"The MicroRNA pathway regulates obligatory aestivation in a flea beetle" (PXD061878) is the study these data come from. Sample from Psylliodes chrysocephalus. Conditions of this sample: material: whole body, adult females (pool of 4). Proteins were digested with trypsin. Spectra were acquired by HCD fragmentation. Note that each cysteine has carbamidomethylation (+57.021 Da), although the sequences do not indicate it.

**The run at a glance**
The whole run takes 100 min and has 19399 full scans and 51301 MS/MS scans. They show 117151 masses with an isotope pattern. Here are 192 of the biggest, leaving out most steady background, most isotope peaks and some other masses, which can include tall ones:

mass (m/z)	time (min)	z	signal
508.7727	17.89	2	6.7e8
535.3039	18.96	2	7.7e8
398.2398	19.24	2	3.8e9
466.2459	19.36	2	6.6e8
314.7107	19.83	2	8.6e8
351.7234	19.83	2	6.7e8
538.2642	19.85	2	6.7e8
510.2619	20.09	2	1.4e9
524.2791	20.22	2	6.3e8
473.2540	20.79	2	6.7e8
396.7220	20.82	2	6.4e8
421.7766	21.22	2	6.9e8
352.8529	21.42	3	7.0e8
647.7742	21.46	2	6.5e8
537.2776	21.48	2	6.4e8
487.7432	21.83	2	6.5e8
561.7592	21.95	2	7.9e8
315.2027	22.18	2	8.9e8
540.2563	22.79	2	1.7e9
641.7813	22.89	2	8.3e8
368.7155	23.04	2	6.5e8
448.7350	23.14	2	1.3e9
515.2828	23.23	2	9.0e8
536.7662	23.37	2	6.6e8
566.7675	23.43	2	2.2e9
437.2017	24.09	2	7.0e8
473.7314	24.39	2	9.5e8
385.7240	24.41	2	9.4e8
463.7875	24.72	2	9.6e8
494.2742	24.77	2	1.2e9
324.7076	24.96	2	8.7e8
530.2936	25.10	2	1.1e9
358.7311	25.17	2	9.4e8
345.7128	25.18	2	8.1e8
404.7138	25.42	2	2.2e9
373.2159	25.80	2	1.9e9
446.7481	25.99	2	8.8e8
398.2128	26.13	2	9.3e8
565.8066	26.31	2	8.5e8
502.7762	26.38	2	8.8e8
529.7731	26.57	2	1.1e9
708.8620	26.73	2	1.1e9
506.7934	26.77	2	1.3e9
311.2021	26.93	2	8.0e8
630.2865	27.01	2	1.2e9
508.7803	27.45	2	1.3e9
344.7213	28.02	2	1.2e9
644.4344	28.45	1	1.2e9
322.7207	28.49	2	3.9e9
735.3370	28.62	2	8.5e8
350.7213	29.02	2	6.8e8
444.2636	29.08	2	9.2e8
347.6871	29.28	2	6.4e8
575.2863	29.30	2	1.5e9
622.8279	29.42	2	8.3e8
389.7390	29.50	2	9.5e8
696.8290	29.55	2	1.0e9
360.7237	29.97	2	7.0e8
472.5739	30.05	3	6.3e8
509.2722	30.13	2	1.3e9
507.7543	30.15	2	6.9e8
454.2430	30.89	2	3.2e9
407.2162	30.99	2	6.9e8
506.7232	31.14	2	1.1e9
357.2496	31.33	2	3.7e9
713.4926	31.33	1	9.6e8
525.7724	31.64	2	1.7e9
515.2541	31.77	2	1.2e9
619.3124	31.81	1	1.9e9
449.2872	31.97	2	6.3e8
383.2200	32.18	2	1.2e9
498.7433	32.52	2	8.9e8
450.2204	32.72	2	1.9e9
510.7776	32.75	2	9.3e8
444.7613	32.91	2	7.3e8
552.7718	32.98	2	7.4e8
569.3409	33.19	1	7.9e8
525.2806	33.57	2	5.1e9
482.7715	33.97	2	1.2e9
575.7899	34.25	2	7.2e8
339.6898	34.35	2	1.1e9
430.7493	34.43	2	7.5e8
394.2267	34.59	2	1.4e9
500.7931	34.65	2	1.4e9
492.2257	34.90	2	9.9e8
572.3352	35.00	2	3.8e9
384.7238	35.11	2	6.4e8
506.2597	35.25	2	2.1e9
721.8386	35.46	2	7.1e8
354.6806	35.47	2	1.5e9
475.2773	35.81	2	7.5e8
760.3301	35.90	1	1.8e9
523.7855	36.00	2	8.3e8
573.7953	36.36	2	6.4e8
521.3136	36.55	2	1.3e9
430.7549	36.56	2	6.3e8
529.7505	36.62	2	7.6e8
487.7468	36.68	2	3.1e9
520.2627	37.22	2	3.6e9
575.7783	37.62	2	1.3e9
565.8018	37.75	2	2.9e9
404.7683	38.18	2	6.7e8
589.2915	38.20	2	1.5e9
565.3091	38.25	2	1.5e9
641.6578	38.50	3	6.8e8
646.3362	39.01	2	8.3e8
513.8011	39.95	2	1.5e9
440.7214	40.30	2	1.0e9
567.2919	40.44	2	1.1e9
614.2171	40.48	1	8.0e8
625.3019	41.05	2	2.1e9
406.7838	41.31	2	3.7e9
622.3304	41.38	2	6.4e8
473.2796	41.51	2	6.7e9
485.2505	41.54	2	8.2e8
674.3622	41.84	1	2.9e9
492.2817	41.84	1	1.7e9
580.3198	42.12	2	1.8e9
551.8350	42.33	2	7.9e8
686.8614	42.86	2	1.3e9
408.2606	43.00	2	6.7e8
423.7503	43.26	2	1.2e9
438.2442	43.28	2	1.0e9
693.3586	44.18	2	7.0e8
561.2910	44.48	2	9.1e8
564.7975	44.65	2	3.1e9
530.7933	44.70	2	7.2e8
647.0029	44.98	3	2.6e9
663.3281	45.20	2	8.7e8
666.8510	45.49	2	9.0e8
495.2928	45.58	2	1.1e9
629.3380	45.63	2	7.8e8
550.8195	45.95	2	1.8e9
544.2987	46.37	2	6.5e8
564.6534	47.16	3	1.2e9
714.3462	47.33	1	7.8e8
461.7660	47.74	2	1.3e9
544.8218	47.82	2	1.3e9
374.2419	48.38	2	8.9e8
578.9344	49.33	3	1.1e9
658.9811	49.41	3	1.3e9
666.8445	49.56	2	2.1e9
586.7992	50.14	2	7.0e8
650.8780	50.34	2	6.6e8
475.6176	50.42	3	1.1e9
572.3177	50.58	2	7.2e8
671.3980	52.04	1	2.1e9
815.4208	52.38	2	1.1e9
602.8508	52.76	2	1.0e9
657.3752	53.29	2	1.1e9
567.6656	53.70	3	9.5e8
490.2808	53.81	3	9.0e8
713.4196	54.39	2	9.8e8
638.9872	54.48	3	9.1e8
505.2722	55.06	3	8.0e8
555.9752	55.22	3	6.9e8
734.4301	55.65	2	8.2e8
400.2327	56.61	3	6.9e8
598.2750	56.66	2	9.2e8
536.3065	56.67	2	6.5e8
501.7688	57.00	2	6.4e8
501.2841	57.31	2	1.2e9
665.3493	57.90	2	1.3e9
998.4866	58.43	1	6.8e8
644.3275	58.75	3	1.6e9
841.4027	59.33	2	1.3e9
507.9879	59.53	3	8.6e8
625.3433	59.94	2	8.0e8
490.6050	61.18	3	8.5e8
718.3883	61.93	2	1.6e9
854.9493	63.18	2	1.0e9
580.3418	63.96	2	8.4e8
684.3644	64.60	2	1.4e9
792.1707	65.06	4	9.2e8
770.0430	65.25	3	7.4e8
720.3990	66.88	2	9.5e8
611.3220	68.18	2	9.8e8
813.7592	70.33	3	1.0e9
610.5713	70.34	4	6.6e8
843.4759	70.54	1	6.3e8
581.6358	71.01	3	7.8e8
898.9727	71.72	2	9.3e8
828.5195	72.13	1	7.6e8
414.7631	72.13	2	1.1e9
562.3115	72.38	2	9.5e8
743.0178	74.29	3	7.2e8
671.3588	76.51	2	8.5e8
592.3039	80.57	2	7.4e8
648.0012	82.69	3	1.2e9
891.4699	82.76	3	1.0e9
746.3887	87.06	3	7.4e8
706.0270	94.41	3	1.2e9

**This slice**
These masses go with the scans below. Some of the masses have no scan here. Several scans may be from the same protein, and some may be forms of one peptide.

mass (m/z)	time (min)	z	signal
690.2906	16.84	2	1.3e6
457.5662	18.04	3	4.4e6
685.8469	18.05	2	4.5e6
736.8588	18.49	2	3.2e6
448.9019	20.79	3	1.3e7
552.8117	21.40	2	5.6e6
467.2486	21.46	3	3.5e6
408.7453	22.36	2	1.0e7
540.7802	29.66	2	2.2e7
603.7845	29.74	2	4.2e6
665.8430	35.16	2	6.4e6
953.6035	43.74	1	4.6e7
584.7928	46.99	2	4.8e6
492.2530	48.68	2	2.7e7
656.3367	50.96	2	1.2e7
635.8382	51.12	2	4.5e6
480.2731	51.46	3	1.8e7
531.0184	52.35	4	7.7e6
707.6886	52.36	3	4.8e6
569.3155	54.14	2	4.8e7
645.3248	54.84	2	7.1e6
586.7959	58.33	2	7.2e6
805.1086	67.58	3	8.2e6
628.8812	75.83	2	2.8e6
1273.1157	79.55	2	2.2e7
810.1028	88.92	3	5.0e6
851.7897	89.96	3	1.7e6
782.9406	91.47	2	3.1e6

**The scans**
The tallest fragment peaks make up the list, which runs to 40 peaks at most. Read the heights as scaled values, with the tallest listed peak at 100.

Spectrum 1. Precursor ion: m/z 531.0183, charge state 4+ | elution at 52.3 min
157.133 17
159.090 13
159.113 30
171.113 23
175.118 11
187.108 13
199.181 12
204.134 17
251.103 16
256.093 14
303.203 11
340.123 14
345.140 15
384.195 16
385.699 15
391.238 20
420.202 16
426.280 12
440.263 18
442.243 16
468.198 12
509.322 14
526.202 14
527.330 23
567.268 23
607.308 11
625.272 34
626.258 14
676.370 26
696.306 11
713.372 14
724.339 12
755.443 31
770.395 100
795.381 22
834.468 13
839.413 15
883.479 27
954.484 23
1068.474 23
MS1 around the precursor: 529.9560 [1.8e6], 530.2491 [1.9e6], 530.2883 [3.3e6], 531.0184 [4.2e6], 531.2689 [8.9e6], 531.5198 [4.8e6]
Interpreted peaks: 770.395 = y7, 883.479 = y8, 171.113 = b2, 795.381 = b7, 440.263 = y4, 204.134 = y2, 442.243 = y8++, 345.140 = int(DSAA), 385.699 = y7++, 340.123 = int(SDH), 526.202 = int(SDHW), 713.372 = y6, 187.108 = y2-NH3, 159.090 = immonium W, 468.198 = int(GSWH), 696.306 = b6, 303.203 = y3
Sequence: GISDHWVVDSAAIGSWHVGK
Assignment confidence: 0.90
Alternative assignments: n/a

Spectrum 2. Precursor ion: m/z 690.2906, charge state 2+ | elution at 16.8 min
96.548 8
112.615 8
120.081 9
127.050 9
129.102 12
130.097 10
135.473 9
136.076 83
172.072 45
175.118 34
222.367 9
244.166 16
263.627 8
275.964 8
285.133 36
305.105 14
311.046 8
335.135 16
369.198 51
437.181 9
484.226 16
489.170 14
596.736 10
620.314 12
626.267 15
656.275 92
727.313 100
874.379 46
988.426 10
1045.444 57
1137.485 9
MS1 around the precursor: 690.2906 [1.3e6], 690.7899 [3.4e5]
Interpreted peaks: 727.313 = y7, 656.275 = y6, 136.076 = immonium Y, 1045.444 = y10, 369.198 = y3, 874.379 = y8, 172.072 = b2, 175.118 = y1, 484.226 = y4, 335.135 = b3, 489.170 = b5-NH3, 988.426 = y9, 120.081 = immonium F
Sequence: GNYGNFAGDDGHR
Assignment confidence: 0.99
Alternative assignments: n/a

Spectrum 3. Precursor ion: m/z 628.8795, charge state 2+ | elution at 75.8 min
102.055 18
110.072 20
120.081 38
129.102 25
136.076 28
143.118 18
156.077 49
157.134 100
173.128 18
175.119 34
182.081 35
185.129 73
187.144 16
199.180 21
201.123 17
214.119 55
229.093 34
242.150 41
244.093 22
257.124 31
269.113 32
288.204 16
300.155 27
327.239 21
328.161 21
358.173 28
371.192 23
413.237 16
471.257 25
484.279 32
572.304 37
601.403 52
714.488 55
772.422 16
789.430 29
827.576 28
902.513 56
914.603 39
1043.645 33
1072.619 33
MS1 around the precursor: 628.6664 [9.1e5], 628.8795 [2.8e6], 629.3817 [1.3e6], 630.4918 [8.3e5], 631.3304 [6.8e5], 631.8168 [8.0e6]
Interpreted peaks: 714.488 = y6, 214.119 = b2, 601.403 = y5, 914.603 = y8, 175.119 = y1, 1043.645 = y9, 827.576 = y7, 102.055 = immonium E, 288.204 = y2
Sequence: VNESLISLLLR
Assignment confidence: 0.90
Alternative assignments: n/a

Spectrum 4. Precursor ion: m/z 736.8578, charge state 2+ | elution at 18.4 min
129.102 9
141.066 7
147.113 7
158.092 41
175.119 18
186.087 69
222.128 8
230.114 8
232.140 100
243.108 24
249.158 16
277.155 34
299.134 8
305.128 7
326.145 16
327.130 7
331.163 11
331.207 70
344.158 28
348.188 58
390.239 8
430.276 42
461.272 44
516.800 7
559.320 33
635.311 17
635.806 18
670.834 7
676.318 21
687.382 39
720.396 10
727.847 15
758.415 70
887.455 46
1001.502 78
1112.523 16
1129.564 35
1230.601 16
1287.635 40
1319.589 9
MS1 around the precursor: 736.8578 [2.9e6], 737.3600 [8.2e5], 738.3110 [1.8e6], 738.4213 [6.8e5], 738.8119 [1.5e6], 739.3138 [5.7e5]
Interpreted peaks: 232.140 = y2, 1001.502 = y9, 331.207 = y3, 758.415 = y7, 186.087 = b2, 887.455 = y8, 430.276 = y4, 158.092 = a2, 1287.635 = y12, 687.382 = y6, 1129.564 = y10, 559.320 = y5, 344.158 = b4, 243.108 = b3, 635.806 = y12-NH3++, 175.119 = y1, 635.311 = y12-H2O++, 326.145 = b4-H2O, 1230.601 = y11, 1112.523 = y10-NH3, 727.847 = prec-H2O++, 230.114 = int(TQ), 670.834 = y13-H2O++, 327.130 = b4-NH3
Sequence: NAGTQNEAQEVVGR
Assignment confidence: 0.99
Alternative assignments: n/a

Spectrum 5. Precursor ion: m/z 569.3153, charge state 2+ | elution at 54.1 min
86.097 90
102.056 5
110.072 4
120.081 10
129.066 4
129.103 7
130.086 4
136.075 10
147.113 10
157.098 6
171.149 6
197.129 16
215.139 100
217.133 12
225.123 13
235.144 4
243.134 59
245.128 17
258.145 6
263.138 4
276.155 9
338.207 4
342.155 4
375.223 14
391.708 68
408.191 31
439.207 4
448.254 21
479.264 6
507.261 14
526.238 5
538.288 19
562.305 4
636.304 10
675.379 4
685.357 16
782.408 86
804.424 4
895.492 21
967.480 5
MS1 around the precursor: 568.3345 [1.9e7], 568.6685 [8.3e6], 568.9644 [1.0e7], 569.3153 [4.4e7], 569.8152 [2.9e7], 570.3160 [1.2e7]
Interpreted peaks: 215.139 = a2, 86.097 = immonium L/I, 782.408 = y6, 391.708 = y6++, 243.134 = b2, 408.191 = int(PFY), 448.254 = y7++, 895.492 = y7, 538.288 = y4, 245.128 = int(PF), 685.357 = y5, 507.261 = int(PFYV), 375.223 = y3, 225.123 = b2-H2O, 217.133 = int(PF-CO), 120.081 = immonium F, 136.075 = immonium Y, 636.304 = int(PFYVE), 147.113 = y1, 276.155 = y2, 129.103 = y1-H2O, 258.145 = y2-H2O, 102.056 = a1, 235.144 = int(YV-CO), 130.086 = y1-NH3, 338.207 = b3-H2O, 263.138 = int(YV)
Sequence: EILPFYVEK
Assignment confidence: 0.99
Alternative assignments: n/a

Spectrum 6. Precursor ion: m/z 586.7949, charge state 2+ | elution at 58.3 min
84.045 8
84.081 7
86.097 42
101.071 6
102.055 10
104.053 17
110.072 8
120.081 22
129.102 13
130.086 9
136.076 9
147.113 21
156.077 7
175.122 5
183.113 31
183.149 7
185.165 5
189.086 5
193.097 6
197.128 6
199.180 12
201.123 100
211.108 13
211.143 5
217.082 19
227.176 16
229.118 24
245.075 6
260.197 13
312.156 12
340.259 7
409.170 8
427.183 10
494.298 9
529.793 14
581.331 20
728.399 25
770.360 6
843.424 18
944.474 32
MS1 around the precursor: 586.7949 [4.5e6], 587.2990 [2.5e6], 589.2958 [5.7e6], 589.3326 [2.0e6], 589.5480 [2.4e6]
Interpreted peaks: 201.123 = a2, 86.097 = immonium L/I, 944.474 = y8, 728.399 = y6, 229.118 = b2, 120.081 = immonium F, 147.113 = y1, 581.331 = y5, 217.082 = int(TD), 843.424 = y7, 211.108 = b2-H2O, 129.102 = y1-H2O, 260.197 = y2, 312.156 = b3-H2O, 102.055 = a1, 427.183 = b4-H2O, 494.298 = y4, 130.086 = y1-NH3, 84.045 = immonium E-H2O, 84.081 = immonium K-NH3, 189.086 = int(TD-CO)
Sequence: EVTDFSSFLK
Assignment confidence: 0.99
Alternative assignments: n/a

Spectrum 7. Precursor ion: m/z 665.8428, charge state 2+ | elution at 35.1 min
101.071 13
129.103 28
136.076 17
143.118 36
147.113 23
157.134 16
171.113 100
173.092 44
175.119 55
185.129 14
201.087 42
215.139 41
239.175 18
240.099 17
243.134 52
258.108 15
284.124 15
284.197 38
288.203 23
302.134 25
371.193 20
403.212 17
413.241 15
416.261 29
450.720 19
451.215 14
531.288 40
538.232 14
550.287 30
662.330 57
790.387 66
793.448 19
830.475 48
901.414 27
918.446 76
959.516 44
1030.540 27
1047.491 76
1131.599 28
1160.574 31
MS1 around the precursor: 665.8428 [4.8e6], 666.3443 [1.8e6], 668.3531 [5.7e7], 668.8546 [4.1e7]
Interpreted peaks: 171.113 = b2, 918.446 = y7, 1047.491 = y8, 790.387 = y6, 662.330 = y5, 175.119 = y1, 243.134 = int(LE), 215.139 = int(LE-CO), 531.288 = y4, 284.197 = b3, 143.118 = a2, 1160.574 = y9, 416.261 = y3, 901.414 = y7-NH3, 288.203 = y2, 371.193 = int(LEQ), 450.720 = y7-H2O++, 240.099 = int(EQ-H2O), 157.134 = int(AL-CO), 413.241 = b4, 258.108 = int(EQ), 185.129 = int(AL), 451.215 = y7-NH3++, 101.071 = immonium Q
Sequence: VALEQQMDQLR
Assignment confidence: 0.99
Alternative assignments: n/a

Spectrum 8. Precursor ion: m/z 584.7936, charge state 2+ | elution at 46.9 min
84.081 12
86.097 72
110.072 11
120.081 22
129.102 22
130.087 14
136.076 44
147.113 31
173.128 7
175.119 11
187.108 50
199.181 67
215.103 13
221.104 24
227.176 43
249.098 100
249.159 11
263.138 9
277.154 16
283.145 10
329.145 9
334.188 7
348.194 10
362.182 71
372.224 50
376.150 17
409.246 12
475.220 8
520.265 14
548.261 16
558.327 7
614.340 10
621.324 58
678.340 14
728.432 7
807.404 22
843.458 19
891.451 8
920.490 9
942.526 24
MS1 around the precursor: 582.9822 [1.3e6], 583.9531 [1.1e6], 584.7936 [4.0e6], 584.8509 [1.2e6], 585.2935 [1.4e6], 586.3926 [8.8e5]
Interpreted peaks: 249.098 = b2, 86.097 = immonium L/I, 362.182 = b3, 621.324 = y5, 136.076 = immonium Y, 147.113 = y1, 221.104 = a2, 807.404 = y6, 129.102 = y1-H2O, 376.150 = int(PDY), 548.261 = b4, 130.087 = y1-NH3, 520.265 = a4, 84.081 = immonium K-NH3, 409.246 = y3, 110.072 = immonium H, 920.490 = y7, 263.138 = int(YV), 475.220 = int(PDYV), 334.188 = a3
Sequence: [-17.0265]-QHLWPDYVK
Assignment confidence: 0.99
Alternative assignments: n/a

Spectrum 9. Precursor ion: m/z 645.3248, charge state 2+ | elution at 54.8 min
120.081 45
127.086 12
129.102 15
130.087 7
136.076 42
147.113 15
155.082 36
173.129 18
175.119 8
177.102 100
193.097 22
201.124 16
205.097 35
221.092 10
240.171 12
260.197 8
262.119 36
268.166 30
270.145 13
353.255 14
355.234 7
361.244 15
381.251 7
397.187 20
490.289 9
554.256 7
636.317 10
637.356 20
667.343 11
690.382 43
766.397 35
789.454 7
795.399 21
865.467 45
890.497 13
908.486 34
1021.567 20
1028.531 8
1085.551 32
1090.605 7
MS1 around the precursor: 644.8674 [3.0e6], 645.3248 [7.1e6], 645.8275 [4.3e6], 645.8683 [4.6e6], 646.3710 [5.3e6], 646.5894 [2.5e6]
Interpreted peaks: 177.102 = a2, 865.467 = y7, 120.081 = immonium F, 136.076 = immonium Y, 262.119 = b3, 205.097 = b2, 766.397 = y6, 1085.551 = y9, 193.097 = int(GY-CO), 637.356 = y5, 147.113 = y1, 129.102 = y1-H2O, 361.244 = y3, 221.092 = int(GY), 636.317 = prec-H2O++, 490.289 = y4, 260.197 = y2, 1028.531 = y8, 130.087 = y1-NH3
Sequence: GFGYVEFETLK
Assignment confidence: 0.99
Alternative assignments: n/a

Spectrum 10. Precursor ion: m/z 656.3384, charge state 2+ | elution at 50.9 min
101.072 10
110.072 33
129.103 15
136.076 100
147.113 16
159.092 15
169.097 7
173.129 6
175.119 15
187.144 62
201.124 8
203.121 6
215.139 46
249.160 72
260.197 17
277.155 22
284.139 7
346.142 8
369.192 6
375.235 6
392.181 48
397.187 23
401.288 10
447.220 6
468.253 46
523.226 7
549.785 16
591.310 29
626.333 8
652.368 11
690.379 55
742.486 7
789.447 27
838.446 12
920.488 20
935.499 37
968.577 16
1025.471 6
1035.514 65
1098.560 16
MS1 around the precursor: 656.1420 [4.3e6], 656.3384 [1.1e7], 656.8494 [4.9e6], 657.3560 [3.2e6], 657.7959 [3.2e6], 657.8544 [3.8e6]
Interpreted peaks: 136.076 = immonium Y, 249.160 = a2, 1035.514 = y9, 690.379 = y6, 392.181 = b3, 591.310 = y5, 789.447 = y7, 277.155 = b2, 920.488 = y8, 175.119 = y1, 201.124 = int(SL), 346.142 = int(DMV), 523.226 = b4, 173.129 = int(SL-CO), 375.235 = y3
Sequence: YLDMVVSESLR
Assignment confidence: 0.90
Alternative assignments: n/a

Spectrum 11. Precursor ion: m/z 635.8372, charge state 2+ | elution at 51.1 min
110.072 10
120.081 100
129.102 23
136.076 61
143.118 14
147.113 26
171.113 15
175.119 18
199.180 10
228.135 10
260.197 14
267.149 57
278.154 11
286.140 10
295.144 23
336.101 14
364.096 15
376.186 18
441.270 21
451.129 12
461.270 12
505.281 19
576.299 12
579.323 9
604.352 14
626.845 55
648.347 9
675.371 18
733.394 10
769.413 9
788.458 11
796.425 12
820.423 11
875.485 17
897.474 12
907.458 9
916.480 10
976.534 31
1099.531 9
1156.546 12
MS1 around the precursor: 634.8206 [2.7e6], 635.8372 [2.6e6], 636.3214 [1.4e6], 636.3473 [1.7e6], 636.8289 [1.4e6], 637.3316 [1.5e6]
Interpreted peaks: 120.081 = immonium F, 267.149 = a2, 976.534 = y9, 147.113 = y1, 295.144 = b2, 129.102 = y1-H2O, 675.371 = y6, 875.485 = y8, 260.197 = y2, 461.270 = y4, 576.299 = y5, 788.458 = y7, 228.135 = int(NI)
Sequence: FFTSLVDSNIK
Assignment confidence: 0.99
Alternative assignments: n/a

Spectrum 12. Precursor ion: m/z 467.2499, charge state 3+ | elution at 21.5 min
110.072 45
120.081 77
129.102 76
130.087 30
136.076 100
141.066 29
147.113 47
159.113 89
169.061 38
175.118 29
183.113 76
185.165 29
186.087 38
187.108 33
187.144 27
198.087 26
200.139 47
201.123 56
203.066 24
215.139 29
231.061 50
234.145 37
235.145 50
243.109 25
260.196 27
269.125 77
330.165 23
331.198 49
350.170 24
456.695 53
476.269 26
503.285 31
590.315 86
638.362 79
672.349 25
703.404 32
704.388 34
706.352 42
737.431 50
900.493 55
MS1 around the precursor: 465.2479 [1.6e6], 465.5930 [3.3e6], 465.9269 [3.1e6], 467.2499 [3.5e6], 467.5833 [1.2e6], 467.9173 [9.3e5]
Interpreted peaks: 136.076 = immonium Y, 638.362 = y6, 129.102 = y1-H2O, 900.493 = y8, 737.431 = y7, 331.198 = y3, 147.113 = y1, 110.072 = immonium H, 186.087 = b2, 169.061 = b2-NH3, 234.145 = y2, 130.087 = y1-NH3, 243.109 = b3, 350.170 = int(SVY)
Sequence: ANGASVYVGIHPSK
Assignment confidence: 0.99
Alternative assignments: n/a

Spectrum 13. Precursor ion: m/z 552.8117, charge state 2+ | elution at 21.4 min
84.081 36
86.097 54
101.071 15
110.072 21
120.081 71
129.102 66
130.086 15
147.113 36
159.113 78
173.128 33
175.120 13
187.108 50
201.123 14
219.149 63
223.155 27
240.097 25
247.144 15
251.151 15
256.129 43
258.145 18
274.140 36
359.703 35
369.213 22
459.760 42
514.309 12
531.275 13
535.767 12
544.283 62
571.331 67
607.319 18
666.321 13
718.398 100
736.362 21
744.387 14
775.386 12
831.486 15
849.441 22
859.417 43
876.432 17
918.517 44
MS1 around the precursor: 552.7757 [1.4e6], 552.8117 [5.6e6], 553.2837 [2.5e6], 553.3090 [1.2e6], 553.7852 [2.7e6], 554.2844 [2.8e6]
Interpreted peaks: 718.398 = y7, 159.113 = a2, 120.081 = immonium F, 571.331 = y6, 86.097 = immonium L/I, 187.108 = b2, 918.517 = y9, 256.129 = b3-H2O, 459.760 = y9++, 84.081 = immonium K-NH3, 274.140 = b3, 359.703 = y7++, 173.128 = int(SI-CO), 369.213 = b4-H2O, 831.486 = y8, 201.123 = int(SI), 175.120 = y1, 514.309 = y5
Sequence: SVSIFGGGKPR
Assignment confidence: 0.99
Alternative assignments: n/a

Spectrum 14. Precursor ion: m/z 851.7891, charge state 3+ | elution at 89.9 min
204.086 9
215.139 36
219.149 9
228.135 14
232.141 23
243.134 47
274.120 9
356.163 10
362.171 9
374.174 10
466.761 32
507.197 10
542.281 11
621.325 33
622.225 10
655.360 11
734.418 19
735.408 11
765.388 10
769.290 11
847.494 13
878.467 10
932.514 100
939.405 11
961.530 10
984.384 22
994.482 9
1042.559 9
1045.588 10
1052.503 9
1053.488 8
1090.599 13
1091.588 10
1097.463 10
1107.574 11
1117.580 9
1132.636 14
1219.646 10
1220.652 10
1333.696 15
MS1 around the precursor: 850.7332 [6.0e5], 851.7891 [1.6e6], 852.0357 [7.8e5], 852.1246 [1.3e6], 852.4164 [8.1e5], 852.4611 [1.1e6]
Interpreted peaks: 932.514 = y8, 243.134 = b2, 215.139 = a2, 621.325 = y5, 466.761 = y8++, 734.418 = y6, 1333.696 = y12, 1132.636 = y10, 228.135 = int(LN), 1090.599 = y20++, 1107.574 = b10, 542.281 = int(PTITE), 1045.588 = y9, 374.174 = b3, 1220.652 = b11, 356.163 = b3-H2O, 1219.646 = y11, 994.482 = b9
Sequence: EIMPPPTLDLLNSSLPTITEIMK
Assignment confidence: 0.99
Alternative assignments: n/a

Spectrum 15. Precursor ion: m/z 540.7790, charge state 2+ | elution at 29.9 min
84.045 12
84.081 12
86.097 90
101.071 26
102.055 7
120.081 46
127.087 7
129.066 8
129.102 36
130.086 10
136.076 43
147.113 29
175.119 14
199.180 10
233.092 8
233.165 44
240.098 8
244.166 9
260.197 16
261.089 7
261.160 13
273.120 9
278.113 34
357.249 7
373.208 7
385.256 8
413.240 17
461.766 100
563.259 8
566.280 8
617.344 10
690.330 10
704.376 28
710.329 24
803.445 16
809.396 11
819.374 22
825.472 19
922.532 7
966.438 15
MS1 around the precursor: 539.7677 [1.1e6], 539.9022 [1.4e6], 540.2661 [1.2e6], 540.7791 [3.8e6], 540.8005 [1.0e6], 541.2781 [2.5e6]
Interpreted peaks: 86.097 = immonium L/I, 136.076 = immonium Y, 278.113 = b2, 704.376 = y6, 803.445 = y7, 175.119 = y1, 617.344 = y5, 385.256 = y3, 261.089 = b2-NH3
Sequence: YNVSTMPIR
Assignment confidence: 0.99
Alternative assignments: n/a

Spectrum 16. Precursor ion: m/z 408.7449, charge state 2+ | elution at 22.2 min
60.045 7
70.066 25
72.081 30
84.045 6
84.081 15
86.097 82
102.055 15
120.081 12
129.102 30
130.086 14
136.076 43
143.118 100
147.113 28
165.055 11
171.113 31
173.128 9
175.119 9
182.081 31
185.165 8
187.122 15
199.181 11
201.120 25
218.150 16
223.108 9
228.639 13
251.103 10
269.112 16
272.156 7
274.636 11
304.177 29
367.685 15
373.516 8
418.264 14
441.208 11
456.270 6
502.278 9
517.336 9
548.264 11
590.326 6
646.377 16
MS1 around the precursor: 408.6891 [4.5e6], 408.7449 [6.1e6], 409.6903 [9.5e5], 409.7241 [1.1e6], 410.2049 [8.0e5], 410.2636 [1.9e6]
Interpreted peaks: 143.118 = a2, 86.097 = immonium L/I, 171.113 = b2, 72.081 = immonium V, 129.102 = y1-H2O, 147.113 = y1, 201.120 = y2-NH3, 646.377 = y6, 218.150 = y2, 102.055 = immonium E, 84.081 = immonium K-NH3, 130.086 = y1-NH3, 418.264 = y4, 517.336 = y5, 84.045 = immonium E-H2O
Sequence: GLEVTVAK
Assignment confidence: 0.99
Alternative assignments: n/a

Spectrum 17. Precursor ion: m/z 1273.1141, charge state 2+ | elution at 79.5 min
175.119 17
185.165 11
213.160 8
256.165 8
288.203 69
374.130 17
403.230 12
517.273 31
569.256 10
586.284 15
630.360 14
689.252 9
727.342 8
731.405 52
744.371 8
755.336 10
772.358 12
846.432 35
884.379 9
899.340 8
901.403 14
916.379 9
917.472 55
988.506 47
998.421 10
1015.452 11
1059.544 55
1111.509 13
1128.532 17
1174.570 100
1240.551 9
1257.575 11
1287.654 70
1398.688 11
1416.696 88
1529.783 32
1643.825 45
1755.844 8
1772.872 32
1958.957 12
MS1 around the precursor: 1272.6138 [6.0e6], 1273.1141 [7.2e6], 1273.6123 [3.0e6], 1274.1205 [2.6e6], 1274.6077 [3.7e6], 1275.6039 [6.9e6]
Interpreted peaks: 1174.570 = y11, 1416.696 = y13, 1287.654 = y12, 288.203 = y2, 917.472 = y8, 1059.544 = y10, 731.405 = y6, 988.506 = y9, 1643.825 = y15, 846.432 = y7, 1529.783 = y14, 1772.872 = y16, 517.273 = y4, 374.130 = int(GSND), 175.119 = y1, 1128.532 = b10, 586.284 = b6, 630.360 = y5, 901.403 = b8, 1111.509 = b10-NH3, 1958.957 = y17, 772.358 = b7, 403.230 = y3, 1015.452 = b9, 1257.575 = b11, 1398.688 = y13-H2O, 185.165 = a2, 569.256 = b6-NH3, 755.336 = b7-NH3, 998.421 = b9-NH3, 1240.551 = b11-NH3, 884.379 = b8-NH3, 744.371 = a7, 1755.844 = y16-NH3, 213.160 = b2
Sequence: LVGSNDWENLEIDAAADTINDLR with an M+1 precursor
Assignment confidence: 0.90
Alternative assignments: n/a

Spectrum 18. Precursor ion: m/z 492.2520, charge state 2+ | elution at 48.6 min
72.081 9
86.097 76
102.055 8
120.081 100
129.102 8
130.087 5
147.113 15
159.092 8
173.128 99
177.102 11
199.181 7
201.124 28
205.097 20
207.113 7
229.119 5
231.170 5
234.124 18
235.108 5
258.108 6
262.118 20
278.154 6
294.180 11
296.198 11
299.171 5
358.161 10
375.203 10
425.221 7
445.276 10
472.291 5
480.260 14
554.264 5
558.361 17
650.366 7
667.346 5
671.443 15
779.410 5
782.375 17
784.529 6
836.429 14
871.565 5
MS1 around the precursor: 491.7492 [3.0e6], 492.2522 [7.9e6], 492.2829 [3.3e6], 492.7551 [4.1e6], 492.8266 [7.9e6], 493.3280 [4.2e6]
Interpreted peaks: 173.128 = a2, 86.097 = immonium L/I, 201.124 = b2, 782.375 = y6, 102.055 = immonium E, 425.221 = y3, 667.346 = y5, 554.264 = y4
Sequence: ISDIEYSR with an M+1 precursor
Assignment confidence: 0.55
Alternative assignments: n/a

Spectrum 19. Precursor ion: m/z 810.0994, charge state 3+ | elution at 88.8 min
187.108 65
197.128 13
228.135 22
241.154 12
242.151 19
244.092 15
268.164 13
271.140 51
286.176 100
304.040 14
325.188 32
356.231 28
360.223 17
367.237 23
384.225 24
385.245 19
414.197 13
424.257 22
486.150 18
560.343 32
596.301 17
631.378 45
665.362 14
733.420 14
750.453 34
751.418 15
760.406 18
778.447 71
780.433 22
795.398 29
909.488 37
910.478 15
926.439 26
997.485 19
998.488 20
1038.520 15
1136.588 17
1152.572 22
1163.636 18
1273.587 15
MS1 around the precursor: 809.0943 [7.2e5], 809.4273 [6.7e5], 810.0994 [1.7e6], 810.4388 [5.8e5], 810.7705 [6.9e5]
Interpreted peaks: 778.447 = y7, 271.140 = b3, 631.378 = y6, 909.488 = y8, 750.453 = b8, 325.188 = int(NLP), 560.343 = y5, 356.231 = a4, 384.225 = b4, 367.237 = int(PLGV), 1152.572 = y10, 1163.636 = b12, 360.223 = y3, 1038.520 = y9, 733.420 = b8-NH3, 268.164 = int(PLG), 414.197 = int(IQGD)
Sequence: VGNLPLGVIQGDINEMFASLNVK
Assignment confidence: 0.99
Alternative assignments: n/a

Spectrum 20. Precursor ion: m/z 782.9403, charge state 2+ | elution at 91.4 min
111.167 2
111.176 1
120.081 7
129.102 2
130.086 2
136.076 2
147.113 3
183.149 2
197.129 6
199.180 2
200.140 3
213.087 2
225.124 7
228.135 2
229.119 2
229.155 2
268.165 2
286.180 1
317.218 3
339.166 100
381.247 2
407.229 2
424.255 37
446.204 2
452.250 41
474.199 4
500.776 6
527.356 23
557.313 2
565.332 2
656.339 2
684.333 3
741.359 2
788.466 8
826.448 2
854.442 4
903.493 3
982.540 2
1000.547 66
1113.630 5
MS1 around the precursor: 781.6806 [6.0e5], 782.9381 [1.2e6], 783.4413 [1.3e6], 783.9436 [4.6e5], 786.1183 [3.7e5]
Interpreted peaks: 339.166 = b3, 1000.547 = y10, 452.250 = b4, 424.255 = a4, 527.356 = y5, 788.466 = y8, 225.124 = b2, 120.081 = immonium F, 500.776 = y10++, 197.129 = a2, 1113.630 = y11, 474.199 = int(PDGGF), 147.113 = y1, 200.140 = int(IN-CO), 903.493 = y9, 317.218 = y3, 213.087 = int(PD), 268.165 = int(PLG), 565.332 = b5, 129.102 = y1-H2O, 228.135 = int(IN), 130.086 = y1-NH3, 982.540 = y10-H2O, 381.247 = int(PLGL), 557.313 = y11++
Sequence: [-17.0265]-QINLLPDGGFPLGLK
Assignment confidence: 0.99
Alternative assignments: n/a

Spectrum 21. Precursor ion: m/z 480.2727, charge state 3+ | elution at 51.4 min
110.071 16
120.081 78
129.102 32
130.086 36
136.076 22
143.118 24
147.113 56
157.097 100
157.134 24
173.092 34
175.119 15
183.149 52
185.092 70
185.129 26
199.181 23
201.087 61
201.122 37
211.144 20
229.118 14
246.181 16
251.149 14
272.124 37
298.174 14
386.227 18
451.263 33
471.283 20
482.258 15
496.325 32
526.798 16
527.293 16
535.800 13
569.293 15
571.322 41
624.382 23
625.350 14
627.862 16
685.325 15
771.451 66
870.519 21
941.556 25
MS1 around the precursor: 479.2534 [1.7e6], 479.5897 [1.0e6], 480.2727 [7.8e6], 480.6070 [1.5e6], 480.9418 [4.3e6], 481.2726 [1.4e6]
Interpreted peaks: 157.097 = a2, 120.081 = immonium F, 185.092 = b2, 771.451 = y6, 201.087 = int(AE), 147.113 = y1, 183.149 = int(PI-CO), 571.322 = y10++, 272.124 = int(AEA), 130.086 = y1-NH3, 173.092 = int(AE-CO), 451.263 = y12+++, 129.102 = y1-H2O, 496.325 = y4, 185.129 = int(IA), 941.556 = y8, 157.134 = int(IA-CO), 624.382 = y5, 870.519 = y7, 211.144 = int(PI), 471.283 = y8++, 386.227 = y6++, 246.181 = y2, 627.862 = y11++, 527.293 = y9-NH3++, 110.071 = immonium H, 526.798 = y9-H2O++, 482.258 = int(PIAEA), 569.293 = b6, 251.149 = int(HL), 298.174 = b3, 535.800 = y9++
Sequence: SPIAEAVFQHLVK
Assignment confidence: 0.99
Alternative assignments: n/a

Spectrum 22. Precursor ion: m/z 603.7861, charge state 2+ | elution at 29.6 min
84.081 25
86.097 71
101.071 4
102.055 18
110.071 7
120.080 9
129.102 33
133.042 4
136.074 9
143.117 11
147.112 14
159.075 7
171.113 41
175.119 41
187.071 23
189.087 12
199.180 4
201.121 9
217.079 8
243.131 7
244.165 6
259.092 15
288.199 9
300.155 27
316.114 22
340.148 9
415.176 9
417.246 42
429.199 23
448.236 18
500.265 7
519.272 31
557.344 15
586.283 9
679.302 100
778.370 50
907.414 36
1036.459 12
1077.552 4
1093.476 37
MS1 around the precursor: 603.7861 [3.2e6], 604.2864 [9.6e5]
Interpreted peaks: 679.302 = y5, 86.097 = immonium L/I, 778.370 = y6, 171.113 = b2, 175.119 = y1, 1093.476 = y9, 907.414 = y7, 519.272 = y4, 300.155 = b3, 429.199 = b4, 187.071 = int(GE), 316.114 = int(GEE), 448.236 = y3, 102.055 = immonium E, 259.092 = int(EE), 1036.459 = y8, 143.117 = a2, 288.199 = y2, 159.075 = int(GE-CO), 133.042 = immonium C(cam)
Sequence: LGEEVCACLR
Assignment confidence: 0.99
Alternative assignments: n/a

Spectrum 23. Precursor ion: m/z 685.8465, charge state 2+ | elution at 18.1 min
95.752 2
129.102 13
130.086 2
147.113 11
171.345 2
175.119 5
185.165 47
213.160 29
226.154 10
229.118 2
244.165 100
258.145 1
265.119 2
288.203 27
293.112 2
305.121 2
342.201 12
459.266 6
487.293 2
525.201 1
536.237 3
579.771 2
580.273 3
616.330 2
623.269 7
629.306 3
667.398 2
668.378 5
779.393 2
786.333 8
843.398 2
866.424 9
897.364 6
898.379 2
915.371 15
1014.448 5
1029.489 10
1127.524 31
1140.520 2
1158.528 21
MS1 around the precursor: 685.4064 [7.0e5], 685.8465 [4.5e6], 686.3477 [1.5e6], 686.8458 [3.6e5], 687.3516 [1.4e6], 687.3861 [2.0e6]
Interpreted peaks: 244.165 = y2, 185.165 = a2, 1127.524 = b9, 213.160 = b2, 1158.528 = y9, 129.102 = y1-H2O, 342.201 = b3, 147.113 = y1, 226.154 = y2-H2O, 1029.489 = y8, 866.424 = y7, 536.237 = int(YEKD), 629.306 = y10++, 229.118 = int(VE), 265.119 = int(EY-CO), 1140.520 = y9-H2O, 779.393 = y6, 487.293 = y4, 130.086 = y1-NH3, 579.771 = y9++, 616.330 = y5, 293.112 = int(EY), 258.145 = int(EK)
Sequence: IVEYSYEKDPK
Assignment confidence: 0.99
Alternative assignments: n/a

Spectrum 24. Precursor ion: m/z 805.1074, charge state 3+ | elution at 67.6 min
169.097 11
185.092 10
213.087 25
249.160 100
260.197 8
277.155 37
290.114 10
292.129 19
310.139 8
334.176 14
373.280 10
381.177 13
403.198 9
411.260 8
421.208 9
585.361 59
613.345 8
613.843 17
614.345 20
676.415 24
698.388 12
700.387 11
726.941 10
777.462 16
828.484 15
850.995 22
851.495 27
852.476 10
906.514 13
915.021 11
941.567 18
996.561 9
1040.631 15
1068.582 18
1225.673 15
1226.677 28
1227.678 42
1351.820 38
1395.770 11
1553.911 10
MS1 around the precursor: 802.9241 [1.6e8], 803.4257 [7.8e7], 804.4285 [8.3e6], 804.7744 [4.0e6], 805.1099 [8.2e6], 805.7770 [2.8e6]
Interpreted peaks: 249.160 = a2, 585.361 = y5, 1351.820 = y12, 277.155 = b2, 851.495 = y15++ 13C, 213.087 = int(DP), 676.415 = y12++, 850.995 = y15++, 292.129 = int(YQ), 1068.582 = y19++, 941.567 = y8, 777.462 = y14++, 828.484 = y7, 1040.631 = y9, 334.176 = b3, 906.514 = y16-NH3++, 700.387 = y6, 915.021 = y16++, 1553.911 = y14, 185.092 = int(DP-CO), 726.941 = y13++, 373.280 = y3, 403.198 = b4-H2O, 996.561 = y17++, 421.208 = b4, 260.197 = y2, 411.260 = int(PTLV)
Sequence: YLGSYQFTTPTLVIKDPDLIK with an M+1 precursor
Assignment confidence: 0.99
Alternative assignments: n/a

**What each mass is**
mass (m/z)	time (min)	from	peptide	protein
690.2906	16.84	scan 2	GNYGNFAGDDGHR	RRM domain-containing protein (A0A9P0D034)
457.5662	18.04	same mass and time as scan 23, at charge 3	IVEYSYEKDPK	glutathione transferase (A0A9P0G8A0)
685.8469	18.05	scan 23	IVEYSYEKDPK	glutathione transferase (A0A9P0G8A0)
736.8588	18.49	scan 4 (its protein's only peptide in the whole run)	NAGTQNEAQEVVGR	Uncharacterized protein (A0A9P0GAH5) (rests on one peptide)
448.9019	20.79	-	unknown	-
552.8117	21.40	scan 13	SVSIFGGGKPR	RRM domain-containing protein (A0A9P0D034)
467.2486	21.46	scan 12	ANGASVYVGIHPSK	KOW domain-containing protein (A0A9P0CZF2)
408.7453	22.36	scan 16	GLEVTVAK	Kinesin-like protein (A0A9P0D776)
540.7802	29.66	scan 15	YNVSTMPIR	KOW domain-containing protein (A0A9P0CZF2)
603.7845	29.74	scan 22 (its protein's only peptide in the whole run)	LGEEVCACLR	Medium-chain acyl-CoA ligase ACSF2, mitochondrial (A0A9P0CKV7) (rests on one peptide)
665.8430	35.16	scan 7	VALEQQMDQLR	Kinesin-like protein (A0A9P0D776)
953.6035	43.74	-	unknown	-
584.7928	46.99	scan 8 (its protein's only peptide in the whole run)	[-17.0265]-QHLWPDYVK	Growth hormone-inducible transmembrane protein (A0A9P0CMT9) (rests on one peptide)
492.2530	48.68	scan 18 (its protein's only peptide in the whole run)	ISDIEYSR with an M+1 precursor (uncertain)	FHF complex subunit HOOK-interacting protein C-terminal domain-containing protein (A0A9P0CH44), if the peptide is right (rests on one peptide)
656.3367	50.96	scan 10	YLDMVVSESLR	Cytochrome P450 (A0A9P0D8Q3)
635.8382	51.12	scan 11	FFTSLVDSNIK	Cytochrome P450 (A0A9P0D8Q3)
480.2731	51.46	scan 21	SPIAEAVFQHLVK	Low molecular weight phosphotyrosine protein phosphatase (A0A9P0D163)
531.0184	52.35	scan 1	GISDHWVVDSAAIGSWHVGK	Low molecular weight phosphotyrosine protein phosphatase (A0A9P0D163)
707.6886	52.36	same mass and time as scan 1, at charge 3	GISDHWVVDSAAIGSWHVGK	Low molecular weight phosphotyrosine protein phosphatase (A0A9P0D163)
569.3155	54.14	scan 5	EILPFYVEK	glutathione transferase (A0A9P0G8A0)
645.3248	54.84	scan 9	GFGYVEFETLK	RRM domain-containing protein (A0A9P0D034)
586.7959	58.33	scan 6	EVTDFSSFLK	Cytochrome P450 (A0A9P0D8Q3)
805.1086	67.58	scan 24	YLGSYQFTTPTLVIKDPDLIK with an M+1 precursor	Cytochrome P450 (A0A9P0D8Q3)
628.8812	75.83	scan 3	VNESLISLLLR	-
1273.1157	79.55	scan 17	LVGSNDWENLEIDAAADTINDLR with an M+1 precursor	glutathione transferase (A0A9P0G3H6)
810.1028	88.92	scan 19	VGNLPLGVIQGDINEMFASLNVK	RRM domain-containing protein (A0A9P0D034)
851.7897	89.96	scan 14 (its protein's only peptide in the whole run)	EIMPPPTLDLLNSSLPTITEIMK	Splicing factor 45 (A0A9P0GCU4) (rests on one peptide)
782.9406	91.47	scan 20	[-17.0265]-QINLLPDGGFPLGLK	Cytochrome P450 (A0A9P0D8Q3)

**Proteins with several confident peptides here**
- Scans 1 and 21: 2 peptides of Low molecular weight phosphotyrosine protein phosphatase (PSYICH_LOCUS10120, A0A9P0D163). These scans cover residues 16-28 and 31-50 of its 153 residues.
- Scans 2, 9, 13 and 19: 4 peptides of RRM domain-containing protein (PSYICH_LOCUS8909, A0A9P0D034). These scans cover residues 46-68, 83-93, 176-188 and 275-285 of its 300 residues.
- Scans 5 and 23: 2 peptides of glutathione transferase (PSYICH_LOCUS1666, A0A9P0G8A0). These scans cover residues 57-67 and 79-87 of its 205 residues.
- Scans 6, 10, 11, 20 and 24: 5 peptides of Cytochrome P450 (PSYICH_LOCUS13628, A0A9P0D8Q3). These scans cover residues 69-89, 209-218, 247-257, 378-388 and 511-525 of its 529 residues.
- Scans 7 and 16: 2 peptides of Kinesin-like protein (PSYICH_LOCUS12063, A0A9P0D776). These scans cover residues 721-731 and 806-813 of its 983 residues.
- Scans 12 and 15: 2 peptides of KOW domain-containing protein (PSYICH_LOCUS10398, A0A9P0CZF2). These scans cover residues 42-50 and 90-103 of its 149 residues.